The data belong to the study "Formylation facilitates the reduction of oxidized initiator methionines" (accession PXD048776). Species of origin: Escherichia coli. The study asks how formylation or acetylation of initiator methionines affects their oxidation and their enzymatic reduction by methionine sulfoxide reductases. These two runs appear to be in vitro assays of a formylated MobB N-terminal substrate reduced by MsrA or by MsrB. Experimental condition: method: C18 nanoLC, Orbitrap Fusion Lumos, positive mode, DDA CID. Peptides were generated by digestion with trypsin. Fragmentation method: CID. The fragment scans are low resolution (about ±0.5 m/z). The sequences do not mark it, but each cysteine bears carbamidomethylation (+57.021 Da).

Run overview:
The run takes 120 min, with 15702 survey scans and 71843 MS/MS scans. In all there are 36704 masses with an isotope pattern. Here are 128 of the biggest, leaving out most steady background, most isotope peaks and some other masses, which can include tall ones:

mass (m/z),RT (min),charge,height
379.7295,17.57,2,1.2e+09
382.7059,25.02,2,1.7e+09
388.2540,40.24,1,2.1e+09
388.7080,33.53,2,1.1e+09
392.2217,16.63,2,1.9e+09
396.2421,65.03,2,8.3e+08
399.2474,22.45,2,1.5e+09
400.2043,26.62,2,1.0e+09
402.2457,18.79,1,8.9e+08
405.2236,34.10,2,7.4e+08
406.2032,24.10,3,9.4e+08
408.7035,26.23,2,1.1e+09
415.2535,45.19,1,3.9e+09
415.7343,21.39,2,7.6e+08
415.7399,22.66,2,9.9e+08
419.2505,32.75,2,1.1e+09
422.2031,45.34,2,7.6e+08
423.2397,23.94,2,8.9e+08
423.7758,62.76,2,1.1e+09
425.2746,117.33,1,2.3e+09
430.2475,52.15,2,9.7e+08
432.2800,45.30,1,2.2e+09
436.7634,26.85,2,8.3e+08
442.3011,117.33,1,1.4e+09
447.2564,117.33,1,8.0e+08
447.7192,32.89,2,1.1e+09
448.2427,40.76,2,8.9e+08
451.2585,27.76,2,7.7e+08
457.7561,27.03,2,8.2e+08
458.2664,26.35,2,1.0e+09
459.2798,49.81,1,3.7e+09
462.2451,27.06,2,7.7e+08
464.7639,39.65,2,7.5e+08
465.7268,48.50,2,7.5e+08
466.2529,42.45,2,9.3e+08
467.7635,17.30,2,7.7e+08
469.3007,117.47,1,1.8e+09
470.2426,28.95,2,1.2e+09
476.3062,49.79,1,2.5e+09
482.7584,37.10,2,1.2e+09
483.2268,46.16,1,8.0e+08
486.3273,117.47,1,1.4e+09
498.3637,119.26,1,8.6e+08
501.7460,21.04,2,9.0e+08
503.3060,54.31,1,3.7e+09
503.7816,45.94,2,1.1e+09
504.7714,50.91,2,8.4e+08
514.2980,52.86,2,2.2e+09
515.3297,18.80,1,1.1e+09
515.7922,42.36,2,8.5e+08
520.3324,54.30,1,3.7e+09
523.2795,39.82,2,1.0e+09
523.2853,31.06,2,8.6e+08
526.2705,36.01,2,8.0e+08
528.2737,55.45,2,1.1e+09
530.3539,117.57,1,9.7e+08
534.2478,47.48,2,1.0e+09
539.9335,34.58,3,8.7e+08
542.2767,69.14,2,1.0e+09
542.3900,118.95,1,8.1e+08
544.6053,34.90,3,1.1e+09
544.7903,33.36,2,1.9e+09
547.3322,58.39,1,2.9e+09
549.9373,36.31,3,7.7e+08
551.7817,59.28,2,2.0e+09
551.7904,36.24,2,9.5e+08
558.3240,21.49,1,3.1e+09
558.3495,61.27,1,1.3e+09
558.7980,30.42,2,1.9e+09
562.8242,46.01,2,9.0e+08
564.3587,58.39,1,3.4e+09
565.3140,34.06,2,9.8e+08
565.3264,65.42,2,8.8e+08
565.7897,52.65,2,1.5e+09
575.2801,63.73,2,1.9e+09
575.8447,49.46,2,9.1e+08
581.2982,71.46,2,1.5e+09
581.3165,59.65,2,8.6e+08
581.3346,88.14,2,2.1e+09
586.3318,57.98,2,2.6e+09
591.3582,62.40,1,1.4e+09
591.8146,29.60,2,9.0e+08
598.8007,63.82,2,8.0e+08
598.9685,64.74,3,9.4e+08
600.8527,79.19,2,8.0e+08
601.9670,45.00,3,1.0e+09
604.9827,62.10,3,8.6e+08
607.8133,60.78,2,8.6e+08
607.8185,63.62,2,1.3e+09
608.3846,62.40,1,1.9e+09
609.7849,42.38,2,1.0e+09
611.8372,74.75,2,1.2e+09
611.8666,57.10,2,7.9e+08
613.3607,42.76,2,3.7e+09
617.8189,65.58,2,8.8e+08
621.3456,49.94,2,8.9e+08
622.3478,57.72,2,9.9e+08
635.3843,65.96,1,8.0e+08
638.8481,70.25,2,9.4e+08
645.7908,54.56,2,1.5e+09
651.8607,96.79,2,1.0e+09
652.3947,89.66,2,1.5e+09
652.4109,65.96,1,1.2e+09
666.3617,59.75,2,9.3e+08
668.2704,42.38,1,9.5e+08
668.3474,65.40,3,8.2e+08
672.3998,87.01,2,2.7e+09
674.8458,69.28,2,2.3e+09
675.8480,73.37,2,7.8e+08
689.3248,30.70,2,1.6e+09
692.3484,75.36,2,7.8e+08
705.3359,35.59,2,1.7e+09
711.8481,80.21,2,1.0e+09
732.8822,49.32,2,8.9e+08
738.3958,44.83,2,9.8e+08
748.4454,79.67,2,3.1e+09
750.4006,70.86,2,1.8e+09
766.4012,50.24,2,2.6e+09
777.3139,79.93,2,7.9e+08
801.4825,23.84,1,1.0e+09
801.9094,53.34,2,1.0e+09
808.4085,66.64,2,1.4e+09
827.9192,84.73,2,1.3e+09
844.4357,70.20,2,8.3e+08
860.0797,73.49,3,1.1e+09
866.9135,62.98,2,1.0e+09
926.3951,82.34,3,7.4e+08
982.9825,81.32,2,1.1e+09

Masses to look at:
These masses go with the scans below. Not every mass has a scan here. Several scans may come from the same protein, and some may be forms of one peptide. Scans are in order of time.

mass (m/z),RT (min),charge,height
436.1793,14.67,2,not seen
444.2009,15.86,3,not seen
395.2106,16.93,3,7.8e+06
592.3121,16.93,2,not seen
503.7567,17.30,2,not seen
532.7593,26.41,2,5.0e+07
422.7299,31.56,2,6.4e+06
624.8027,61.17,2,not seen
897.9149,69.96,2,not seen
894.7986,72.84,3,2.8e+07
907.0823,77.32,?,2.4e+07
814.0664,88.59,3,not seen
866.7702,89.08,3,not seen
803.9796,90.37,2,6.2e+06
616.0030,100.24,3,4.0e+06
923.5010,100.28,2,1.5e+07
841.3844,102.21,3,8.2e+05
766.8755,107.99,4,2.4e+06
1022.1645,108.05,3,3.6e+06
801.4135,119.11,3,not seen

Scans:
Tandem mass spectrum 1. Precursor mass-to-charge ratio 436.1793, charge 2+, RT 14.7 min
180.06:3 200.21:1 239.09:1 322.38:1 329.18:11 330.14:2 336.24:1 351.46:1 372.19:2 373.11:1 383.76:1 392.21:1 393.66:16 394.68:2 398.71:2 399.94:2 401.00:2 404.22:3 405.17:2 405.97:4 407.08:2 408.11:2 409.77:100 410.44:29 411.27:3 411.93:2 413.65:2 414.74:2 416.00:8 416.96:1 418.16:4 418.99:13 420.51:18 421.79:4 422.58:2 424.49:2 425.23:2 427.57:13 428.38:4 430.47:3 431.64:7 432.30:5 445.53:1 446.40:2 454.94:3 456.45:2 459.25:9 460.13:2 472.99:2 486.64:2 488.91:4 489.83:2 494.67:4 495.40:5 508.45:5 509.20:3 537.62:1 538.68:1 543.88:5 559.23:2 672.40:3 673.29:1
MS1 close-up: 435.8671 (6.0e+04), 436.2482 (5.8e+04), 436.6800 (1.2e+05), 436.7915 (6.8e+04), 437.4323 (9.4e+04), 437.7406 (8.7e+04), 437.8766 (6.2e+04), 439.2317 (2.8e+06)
Ions assigned: no assignments
Top hit: no confident match

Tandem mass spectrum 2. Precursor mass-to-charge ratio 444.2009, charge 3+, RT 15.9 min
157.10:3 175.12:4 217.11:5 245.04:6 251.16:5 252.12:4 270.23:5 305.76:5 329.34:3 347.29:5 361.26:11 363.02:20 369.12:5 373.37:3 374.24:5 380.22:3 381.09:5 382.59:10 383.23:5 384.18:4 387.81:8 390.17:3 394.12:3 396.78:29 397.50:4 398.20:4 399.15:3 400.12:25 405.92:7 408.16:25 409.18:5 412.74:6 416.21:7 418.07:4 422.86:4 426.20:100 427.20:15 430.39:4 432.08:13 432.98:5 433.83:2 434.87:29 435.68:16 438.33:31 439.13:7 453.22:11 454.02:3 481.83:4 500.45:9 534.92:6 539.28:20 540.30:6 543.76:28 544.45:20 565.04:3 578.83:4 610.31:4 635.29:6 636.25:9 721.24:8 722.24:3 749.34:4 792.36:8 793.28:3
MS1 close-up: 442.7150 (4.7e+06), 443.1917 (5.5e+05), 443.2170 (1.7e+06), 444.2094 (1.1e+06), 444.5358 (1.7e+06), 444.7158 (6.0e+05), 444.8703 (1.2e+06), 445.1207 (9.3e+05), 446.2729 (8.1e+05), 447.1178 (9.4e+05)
Ions assigned: 175.12 y1 | 369.12 y3 | 426.20 y4 | 539.28 y5 | 610.31 y6 | 305.76 y6++ | 374.24 y7++ | 432.08 y8++ | 500.45 y9++ | 543.76 y10++ | 363.02 y10+++ | 245.04 b2 | 721.24 b6 | 361.26 b6++ | 792.36 b7 | 396.78 b7++ | 453.22 b8++ | 408.16 y4-H2O | 217.11 a2 | 438.33 parent-H2O+++ | 427.20 y4 M+1 | 540.30 y5 M+1 | 722.24 b6 M+1 | 793.28 b7 M+1
Top hit: DESHDHAIGGHR [99%]

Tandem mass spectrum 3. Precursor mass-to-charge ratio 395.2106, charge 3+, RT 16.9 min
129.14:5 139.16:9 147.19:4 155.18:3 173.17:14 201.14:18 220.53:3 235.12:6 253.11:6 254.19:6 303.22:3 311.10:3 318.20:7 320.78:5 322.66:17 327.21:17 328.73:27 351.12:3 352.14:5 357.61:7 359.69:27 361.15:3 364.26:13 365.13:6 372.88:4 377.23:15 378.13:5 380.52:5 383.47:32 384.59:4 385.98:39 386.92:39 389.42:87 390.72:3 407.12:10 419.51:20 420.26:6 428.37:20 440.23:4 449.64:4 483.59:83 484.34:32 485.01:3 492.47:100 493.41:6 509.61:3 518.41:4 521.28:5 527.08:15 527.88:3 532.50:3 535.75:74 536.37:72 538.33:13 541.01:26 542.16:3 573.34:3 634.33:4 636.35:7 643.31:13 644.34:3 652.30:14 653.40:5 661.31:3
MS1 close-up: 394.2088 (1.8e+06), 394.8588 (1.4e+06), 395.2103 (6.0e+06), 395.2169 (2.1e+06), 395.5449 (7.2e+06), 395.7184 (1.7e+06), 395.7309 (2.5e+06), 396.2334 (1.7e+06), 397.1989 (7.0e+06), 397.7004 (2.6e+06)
Ions assigned: 303.22 y2 | 320.78 y5++ | 364.26 y6++ | 428.37 y7++ | 492.47 y8++ | 328.73 y8+++ | 535.75 y9++ | 201.14 b2 | 173.17 a2 | 389.42 parent-H2O+++
Top hit: LSQQSTVHQR [99%]

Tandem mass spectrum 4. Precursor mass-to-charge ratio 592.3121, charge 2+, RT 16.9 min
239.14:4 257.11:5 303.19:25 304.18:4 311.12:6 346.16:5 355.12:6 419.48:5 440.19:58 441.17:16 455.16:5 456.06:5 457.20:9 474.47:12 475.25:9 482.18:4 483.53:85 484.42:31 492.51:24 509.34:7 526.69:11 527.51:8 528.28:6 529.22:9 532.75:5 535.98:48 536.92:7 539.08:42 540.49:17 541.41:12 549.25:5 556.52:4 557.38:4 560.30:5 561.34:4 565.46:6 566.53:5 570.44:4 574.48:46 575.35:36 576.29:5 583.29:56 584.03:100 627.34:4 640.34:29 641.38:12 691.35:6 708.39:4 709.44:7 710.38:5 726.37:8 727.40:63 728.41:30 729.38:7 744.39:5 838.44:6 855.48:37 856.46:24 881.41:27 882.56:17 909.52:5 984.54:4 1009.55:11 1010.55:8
Same neutral mass as scan 3, at another charge and at about the same time. The peaks in common include scan 3's y2, y8++ and y9++.
Ions assigned: 303.19 y2 | 440.19 y3 | 640.34 y5 | 727.40 y6 | 855.48 y7 | 492.51 y8++ | 535.98 y9++ | 457.20 b4 | 744.39 b7 | 881.41 b8 | 1009.55 b9 | 709.44 y6-H2O | 838.44 y7-NH3 | 311.12 b3-H2O | 627.34 b6-H2O | 726.37 b7-H2O | 583.29 parent-H2O++ | 441.17 y3 M+1 | 641.38 y5 M+1 | 728.41 y6 M+1 | 856.46 y7 M+1 | 882.56 b8 M+1 | 1010.55 b9 M+1
Top hit: LSQQSTVHQR [99%]

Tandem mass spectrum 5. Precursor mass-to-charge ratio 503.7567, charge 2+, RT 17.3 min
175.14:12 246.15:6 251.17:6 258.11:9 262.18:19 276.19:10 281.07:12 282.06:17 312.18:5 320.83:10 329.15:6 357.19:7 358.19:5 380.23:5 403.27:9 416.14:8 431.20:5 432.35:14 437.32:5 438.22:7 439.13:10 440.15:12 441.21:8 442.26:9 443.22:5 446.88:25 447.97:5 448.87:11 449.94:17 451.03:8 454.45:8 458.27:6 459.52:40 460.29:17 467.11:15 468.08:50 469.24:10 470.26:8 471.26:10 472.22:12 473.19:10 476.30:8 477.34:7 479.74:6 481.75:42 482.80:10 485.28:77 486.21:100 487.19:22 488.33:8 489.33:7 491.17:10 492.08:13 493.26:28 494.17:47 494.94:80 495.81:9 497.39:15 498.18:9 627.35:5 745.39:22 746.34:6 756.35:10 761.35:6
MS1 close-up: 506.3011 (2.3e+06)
Ions assigned: 175.14 y1 | 262.18 y2 | 627.35 y5 | 756.35 y6 | 251.17 b2 | 380.23 b3 | 745.39 b6 | 472.22 y4-H2O | 494.94 parent-H2O++ | 746.34 b6 M+1
Top hit: LHEHIDSR [95%]

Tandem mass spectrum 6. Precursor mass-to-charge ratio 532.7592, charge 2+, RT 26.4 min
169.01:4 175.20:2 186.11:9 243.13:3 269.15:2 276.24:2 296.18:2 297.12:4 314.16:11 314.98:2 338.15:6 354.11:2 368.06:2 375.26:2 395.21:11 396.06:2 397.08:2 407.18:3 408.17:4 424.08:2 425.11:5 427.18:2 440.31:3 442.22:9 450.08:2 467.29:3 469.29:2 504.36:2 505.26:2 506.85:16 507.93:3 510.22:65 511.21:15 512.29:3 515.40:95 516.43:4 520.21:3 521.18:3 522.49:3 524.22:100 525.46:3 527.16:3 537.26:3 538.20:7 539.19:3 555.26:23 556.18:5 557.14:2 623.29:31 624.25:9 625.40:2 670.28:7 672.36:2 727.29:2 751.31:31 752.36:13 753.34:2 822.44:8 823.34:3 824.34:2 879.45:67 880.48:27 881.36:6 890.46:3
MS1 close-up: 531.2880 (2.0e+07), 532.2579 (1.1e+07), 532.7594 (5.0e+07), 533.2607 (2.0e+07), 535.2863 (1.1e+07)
Ions assigned: no assignments
Top hit: none found

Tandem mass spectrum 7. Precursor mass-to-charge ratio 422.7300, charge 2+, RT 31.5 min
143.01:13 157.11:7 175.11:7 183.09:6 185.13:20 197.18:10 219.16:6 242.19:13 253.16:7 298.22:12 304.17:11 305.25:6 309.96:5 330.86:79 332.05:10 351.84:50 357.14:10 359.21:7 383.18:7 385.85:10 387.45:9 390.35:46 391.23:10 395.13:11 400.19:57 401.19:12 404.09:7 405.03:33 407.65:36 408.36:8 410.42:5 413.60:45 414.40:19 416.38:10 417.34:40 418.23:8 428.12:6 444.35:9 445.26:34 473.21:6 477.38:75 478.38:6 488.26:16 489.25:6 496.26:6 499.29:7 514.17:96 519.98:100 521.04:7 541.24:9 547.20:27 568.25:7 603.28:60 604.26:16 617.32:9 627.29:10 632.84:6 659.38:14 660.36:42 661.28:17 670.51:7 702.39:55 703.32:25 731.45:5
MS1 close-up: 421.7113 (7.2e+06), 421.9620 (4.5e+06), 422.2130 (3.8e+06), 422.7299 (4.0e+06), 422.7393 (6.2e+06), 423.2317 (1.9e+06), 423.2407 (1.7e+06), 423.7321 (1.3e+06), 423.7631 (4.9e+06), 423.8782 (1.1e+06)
Ions assigned: 175.11 y1 | 304.17 y2 | 417.34 y3 | 488.26 y4 | 603.28 y5 | 702.39 y6 | 351.84 y6++ | 387.45 y7++ | 143.01 b2 | 242.19 b3 | 357.14 b4 | 428.12 b5 | 541.24 b6 | 157.11 y1-H2O | 413.60 parent-H2O++ | 418.23 y3 M+1 | 489.25 y4 M+1 | 604.26 y5 M+1 | 703.32 y6 M+1
Top hit: AAVDALER [99%]

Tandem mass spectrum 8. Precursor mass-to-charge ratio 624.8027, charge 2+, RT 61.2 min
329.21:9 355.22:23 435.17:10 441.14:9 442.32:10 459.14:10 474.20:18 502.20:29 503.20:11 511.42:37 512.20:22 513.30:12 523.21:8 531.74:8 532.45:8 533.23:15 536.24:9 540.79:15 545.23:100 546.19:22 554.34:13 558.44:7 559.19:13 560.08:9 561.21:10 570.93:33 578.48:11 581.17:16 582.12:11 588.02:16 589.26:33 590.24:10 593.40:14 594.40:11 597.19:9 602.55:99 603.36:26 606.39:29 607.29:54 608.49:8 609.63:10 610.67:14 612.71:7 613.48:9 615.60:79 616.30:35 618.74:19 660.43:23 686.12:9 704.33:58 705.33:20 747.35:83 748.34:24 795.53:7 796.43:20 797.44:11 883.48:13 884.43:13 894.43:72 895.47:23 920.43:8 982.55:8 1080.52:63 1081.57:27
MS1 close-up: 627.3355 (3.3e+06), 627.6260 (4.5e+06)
Ions assigned: 545.23 y5 | 660.43 y6 | 747.35 y7 | 894.43 y8 | 1080.52 y9 | 540.79 y9++ | 355.22 b3 | 502.20 b4 | 589.26 b5 | 704.33 b6 | 329.21 y3-H2O | 531.74 y9-H2O++ | 884.43 b8-H2O | 474.20 a4 | 615.60 parent-H2O++ | 503.20 b4 M+1 | 546.19 y5 M+1 | 590.24 b5 M+1 | 705.33 b6 M+1 | 748.34 y7 M+1 | 895.47 y8 M+1 | 1081.57 y9 M+1
Top hit: PAWFSDPTTAR [99%]

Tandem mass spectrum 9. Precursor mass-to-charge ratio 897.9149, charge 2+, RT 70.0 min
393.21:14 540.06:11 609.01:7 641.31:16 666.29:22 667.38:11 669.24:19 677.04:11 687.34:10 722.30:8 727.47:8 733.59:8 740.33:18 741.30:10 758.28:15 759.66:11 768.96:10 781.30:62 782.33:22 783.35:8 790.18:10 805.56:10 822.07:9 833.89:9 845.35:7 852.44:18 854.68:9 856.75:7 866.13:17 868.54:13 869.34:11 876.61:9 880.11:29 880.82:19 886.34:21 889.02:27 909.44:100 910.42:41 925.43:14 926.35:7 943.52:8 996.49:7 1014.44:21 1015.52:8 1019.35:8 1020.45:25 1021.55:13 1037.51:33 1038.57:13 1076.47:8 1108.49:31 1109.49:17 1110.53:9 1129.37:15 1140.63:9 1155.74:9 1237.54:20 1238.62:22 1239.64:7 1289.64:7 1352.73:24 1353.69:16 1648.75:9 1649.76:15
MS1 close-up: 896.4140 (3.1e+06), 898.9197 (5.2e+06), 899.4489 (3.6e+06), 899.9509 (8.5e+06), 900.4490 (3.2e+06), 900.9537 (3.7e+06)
Ions assigned: 393.21 y3 | 666.29 y5 | 781.30 y6 | 852.44 y7 | 909.44 y8 | 1037.51 y9 | 1108.49 y10 | 1237.54 y11 | 677.04 y12++ | 733.59 y13++ | 833.89 y15++ | 687.34 b6 | 758.28 b7 | 886.34 b8 | 943.52 b9 | 1014.44 b10 | 1129.37 b11 | 1289.64 b12 | 1020.45 y9-NH3 | 669.24 b6-H2O | 740.33 b7-H2O | 925.43 b9-H2O | 996.49 b10-H2O | 1648.75 b15 or y15-NH3 | 889.02 parent-H2O++ | 667.38 y5 M+1 | 741.30 b7-H2O M+1 | 782.33 y6 M+1 | 910.42 y8 M+1 | 1015.52 b10 M+1 | 1021.55 y9-NH3 M+1 | 1038.57 y9 M+1 | 1109.49 y10 M+1
Top hit: ESLLDEAQGADCLM[Oxidation]VK [99%]

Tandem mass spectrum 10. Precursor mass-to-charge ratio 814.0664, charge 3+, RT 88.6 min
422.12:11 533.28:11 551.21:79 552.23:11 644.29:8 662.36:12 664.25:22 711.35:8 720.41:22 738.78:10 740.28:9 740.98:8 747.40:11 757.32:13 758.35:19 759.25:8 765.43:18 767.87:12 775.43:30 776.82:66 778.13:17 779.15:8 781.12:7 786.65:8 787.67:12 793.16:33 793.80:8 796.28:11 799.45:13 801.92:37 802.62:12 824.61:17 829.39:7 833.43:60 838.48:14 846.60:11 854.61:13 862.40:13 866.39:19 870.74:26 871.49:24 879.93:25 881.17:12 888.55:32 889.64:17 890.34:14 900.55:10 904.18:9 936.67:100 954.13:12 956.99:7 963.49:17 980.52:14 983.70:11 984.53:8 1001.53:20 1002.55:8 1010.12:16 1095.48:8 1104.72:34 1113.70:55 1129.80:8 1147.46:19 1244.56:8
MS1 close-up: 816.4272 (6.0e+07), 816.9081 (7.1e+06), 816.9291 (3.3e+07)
Ions assigned: 422.12 y3 | 551.21 y4 | 664.25 y5 | 765.43 y6 | 866.39 y7 | 980.52 y8 | 720.41 y12++ | 776.82 y13++ | 833.43 y14++ | 890.34 y15++ | 1113.70 y19++ | 662.36 b6 | 775.43 b7 | 888.55 b8 | 1001.53 b9 | 838.48 b15++ | 1010.12 b18++ | 1147.46 b20++ | 533.28 y4-H2O | 711.35 y12-H2O++ | 1104.72 y19-H2O++ | 644.29 b6-H2O | 757.32 b7-H2O | 758.35 b7-NH3 | 829.39 b15-H2O++ | 936.67 b17-H2O++ | 747.40 y6-H2O or a7 | 963.49 y16++ or y8-NH3 | 552.23 y4 M+1 | 759.25 b7-NH3 M+1 | 889.64 b8 M+1 | 1002.55 b9 M+1
Top hit: TLNDAFIILDESQNTTIEQM[Oxidation]K [99%]

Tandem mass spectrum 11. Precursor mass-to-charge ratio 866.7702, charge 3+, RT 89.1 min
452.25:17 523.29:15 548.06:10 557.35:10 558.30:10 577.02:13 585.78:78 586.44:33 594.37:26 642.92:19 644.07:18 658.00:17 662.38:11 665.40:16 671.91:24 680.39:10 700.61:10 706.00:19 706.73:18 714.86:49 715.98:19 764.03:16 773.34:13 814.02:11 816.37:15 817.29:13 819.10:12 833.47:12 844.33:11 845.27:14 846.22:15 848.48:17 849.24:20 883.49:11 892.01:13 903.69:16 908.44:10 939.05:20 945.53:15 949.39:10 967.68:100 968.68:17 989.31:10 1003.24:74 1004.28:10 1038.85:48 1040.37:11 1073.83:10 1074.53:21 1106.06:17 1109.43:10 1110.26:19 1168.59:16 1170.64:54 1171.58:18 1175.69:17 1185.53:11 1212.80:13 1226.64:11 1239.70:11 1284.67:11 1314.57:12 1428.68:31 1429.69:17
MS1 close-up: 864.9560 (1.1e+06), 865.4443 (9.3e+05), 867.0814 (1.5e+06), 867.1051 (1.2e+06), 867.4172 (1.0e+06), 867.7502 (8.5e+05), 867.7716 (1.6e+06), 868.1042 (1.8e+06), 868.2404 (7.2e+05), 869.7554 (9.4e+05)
Ions assigned: 586.44 y5 | 1175.69 y11 | 680.39 y13++ | 846.22 y16++ | 903.69 y17++ | 939.05 y18++ | 967.68 y19++ | 1003.24 y20++ | 1038.85 y21++ | 452.25 b5 | 523.29 b6 | 594.37 b7 | 665.40 b8 | 908.44 b11 | 1168.59 b13 | 1239.70 b14 | 1212.80 b26++
Top hit: [Gln->pyro-Glu]-QAVVAAAAGADFIAPSAAM[Oxidation]DGQVQAIR [99%]

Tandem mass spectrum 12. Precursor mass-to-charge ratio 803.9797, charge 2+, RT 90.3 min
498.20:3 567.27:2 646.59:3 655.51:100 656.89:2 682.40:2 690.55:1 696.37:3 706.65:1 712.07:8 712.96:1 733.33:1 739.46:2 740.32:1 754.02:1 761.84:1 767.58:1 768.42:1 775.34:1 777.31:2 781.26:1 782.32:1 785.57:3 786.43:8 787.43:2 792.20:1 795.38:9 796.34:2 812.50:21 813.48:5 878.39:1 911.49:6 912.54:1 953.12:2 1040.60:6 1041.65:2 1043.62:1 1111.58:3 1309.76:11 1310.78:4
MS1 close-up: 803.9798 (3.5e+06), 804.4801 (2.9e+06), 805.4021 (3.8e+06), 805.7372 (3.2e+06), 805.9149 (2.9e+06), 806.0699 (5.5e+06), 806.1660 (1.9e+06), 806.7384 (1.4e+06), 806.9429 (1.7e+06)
Ions assigned: 812.50 y7 | 911.49 y8 | 1040.60 y9 | 1111.58 y10 | 1309.76 y12 | 655.51 y12++ | 712.07 y13++ | 567.27 b6 | 696.37 b7 | 813.48 y7 M+1 | 912.54 y8 M+1 | 1041.65 y9 M+1 | 1310.78 y12 M+1
Top hit: ALIPTAEVPLTNLVR [99%]

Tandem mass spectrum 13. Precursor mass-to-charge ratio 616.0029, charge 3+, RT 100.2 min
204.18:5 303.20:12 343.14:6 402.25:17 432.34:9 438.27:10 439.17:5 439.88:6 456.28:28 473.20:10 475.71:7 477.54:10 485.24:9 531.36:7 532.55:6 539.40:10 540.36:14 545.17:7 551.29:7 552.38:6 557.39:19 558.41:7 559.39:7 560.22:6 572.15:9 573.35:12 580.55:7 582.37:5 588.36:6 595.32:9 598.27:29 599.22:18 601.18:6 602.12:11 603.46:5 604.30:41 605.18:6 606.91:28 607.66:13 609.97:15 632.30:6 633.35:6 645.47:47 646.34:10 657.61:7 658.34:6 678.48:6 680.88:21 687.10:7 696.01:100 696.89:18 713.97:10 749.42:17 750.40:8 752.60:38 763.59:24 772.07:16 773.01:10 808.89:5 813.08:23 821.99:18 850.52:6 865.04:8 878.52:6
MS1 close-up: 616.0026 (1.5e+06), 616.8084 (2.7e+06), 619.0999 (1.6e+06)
Ions assigned: 204.18 y2 | 303.20 y3 | 402.25 y4 | 473.20 y5 | 749.42 y7 | 878.52 y8 | 645.47 y12++ | 696.01 y13++ | 752.60 y14++ | 808.89 y15++ | 343.14 b4 | 456.28 b5 | 557.39 b6 | 485.24 b10++ | 821.99 b16++ | 438.27 b5-H2O | 432.34 b9-H2O++ | 713.97 b14-H2O++ | 763.59 b15-H2O++ | 813.08 b16-H2O++ | 609.97 parent-H2O+++ | 558.41 b6 M+1
Top hit: GATLLTPNLSEFEAVVGK [99%]

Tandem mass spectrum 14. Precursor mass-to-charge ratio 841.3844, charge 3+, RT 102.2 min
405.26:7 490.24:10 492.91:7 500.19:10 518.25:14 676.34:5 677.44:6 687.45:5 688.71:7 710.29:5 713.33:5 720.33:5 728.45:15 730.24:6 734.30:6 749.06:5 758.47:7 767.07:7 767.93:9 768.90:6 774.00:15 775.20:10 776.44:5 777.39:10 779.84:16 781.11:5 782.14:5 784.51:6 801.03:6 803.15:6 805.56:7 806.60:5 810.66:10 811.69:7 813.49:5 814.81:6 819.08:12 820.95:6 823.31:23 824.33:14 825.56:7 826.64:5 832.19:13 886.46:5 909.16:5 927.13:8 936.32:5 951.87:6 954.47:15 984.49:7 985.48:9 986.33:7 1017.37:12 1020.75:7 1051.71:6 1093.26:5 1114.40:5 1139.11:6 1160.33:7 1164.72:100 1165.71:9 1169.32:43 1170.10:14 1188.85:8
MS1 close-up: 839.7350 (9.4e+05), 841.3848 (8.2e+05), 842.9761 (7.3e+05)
Ions assigned: 984.49 y8 | 767.07 y14++
Top hit: AIPDDLYEASAM[Oxidation]DGAGPFQNFFK at M+2 [30%]

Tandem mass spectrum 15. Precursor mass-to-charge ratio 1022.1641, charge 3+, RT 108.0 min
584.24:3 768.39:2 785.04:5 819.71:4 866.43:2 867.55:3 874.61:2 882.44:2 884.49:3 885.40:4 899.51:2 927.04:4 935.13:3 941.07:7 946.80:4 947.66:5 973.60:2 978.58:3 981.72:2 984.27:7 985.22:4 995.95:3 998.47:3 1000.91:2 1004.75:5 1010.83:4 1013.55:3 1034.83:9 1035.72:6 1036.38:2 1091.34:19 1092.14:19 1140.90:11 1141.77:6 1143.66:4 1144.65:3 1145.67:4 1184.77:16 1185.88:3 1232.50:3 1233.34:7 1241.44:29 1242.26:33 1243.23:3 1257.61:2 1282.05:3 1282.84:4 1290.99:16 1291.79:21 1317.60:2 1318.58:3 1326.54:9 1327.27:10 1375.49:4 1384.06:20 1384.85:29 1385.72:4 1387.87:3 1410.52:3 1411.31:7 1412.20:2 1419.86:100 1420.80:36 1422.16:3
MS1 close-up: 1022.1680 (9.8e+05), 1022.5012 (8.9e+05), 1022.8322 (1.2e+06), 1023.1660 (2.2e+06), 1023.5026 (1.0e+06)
Ions assigned: 1034.83 y18++ | 1091.34 y19++ | 1140.90 y20++ | 1241.44 y22++ | 1290.99 y23++ | 1326.54 y24++ | 1384.06 y25++ | 584.24 b6 | 884.49 b9 | 866.43 b9-H2O
Top hit: NIADAVNSVLTDTIADM[Oxidation]SQDTSIHEFIK [90%]

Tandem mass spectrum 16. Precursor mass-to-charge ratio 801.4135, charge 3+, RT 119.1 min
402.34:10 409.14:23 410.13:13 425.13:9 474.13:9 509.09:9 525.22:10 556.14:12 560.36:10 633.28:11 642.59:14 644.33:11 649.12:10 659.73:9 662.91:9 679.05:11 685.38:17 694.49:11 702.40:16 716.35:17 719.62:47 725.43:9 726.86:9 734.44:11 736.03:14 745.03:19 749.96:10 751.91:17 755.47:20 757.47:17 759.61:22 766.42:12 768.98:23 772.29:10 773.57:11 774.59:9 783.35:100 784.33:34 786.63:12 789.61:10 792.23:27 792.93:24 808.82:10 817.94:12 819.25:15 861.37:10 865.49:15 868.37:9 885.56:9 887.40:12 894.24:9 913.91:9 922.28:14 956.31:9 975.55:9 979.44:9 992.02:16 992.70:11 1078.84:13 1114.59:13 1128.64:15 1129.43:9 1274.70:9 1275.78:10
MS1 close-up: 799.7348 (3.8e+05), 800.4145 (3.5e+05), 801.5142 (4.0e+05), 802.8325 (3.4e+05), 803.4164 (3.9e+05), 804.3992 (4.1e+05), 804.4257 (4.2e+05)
Ions assigned: no assignments
Top hit: not identified

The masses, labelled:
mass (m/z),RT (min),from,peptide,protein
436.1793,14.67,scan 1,unknown,-
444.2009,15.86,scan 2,DESHDHAIGGHR,uvrC
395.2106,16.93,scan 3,LSQQSTVHQR,uvrC
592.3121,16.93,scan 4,LSQQSTVHQR,uvrC
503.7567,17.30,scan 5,LHEHIDSR,exuR
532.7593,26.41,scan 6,unknown,-
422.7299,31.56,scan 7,AAVDALER,ybeZ
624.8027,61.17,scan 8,PAWFSDPTTAR,malF
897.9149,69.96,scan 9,ESLLDEAQGADCLM[Oxidation]VK,hemB
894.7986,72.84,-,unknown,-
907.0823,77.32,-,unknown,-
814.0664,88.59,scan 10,TLNDAFIILDESQNTTIEQM[Oxidation]K,ybeZ
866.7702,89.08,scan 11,[Gln->pyro-Glu]-QAVVAAAAGADFIAPSAAM[Oxidation]DGQVQAIR,hemB
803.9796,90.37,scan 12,ALIPTAEVPLTNLVR,serS
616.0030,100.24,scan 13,GATLLTPNLSEFEAVVGK,hldE
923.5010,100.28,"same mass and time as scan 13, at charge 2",GATLLTPNLSEFEAVVGK,hldE
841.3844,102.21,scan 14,AIPDDLYEASAM[Oxidation]DGAGPFQNFFK at M+2 (only a guess),"malF, if the peptide is right"
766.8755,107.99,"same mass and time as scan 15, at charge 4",NIADAVNSVLTDTIADM[Oxidation]SQDTSIHEFIK,yajG
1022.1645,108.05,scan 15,NIADAVNSVLTDTIADM[Oxidation]SQDTSIHEFIK,yajG
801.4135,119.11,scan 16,unknown,-

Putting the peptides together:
- Scans 2, 3 and 4: 2 peptides of UvrABC system protein C (uvrC, P0A8G2). These scans cover residues 370-379 and 535-546 of its 610 residues.
- Scans 7 and 10: 2 peptides of PhoH-like protein (ybeZ, P0A9K5). These scans cover residues 155-162 and 233-253 of its 346 residues.
- Scans 9 and 11: 2 peptides of Delta-aminolevulinic acid dehydratase (hemB, P0ACB2). These scans cover residues 150-176 and 232-247 of its 324 residues.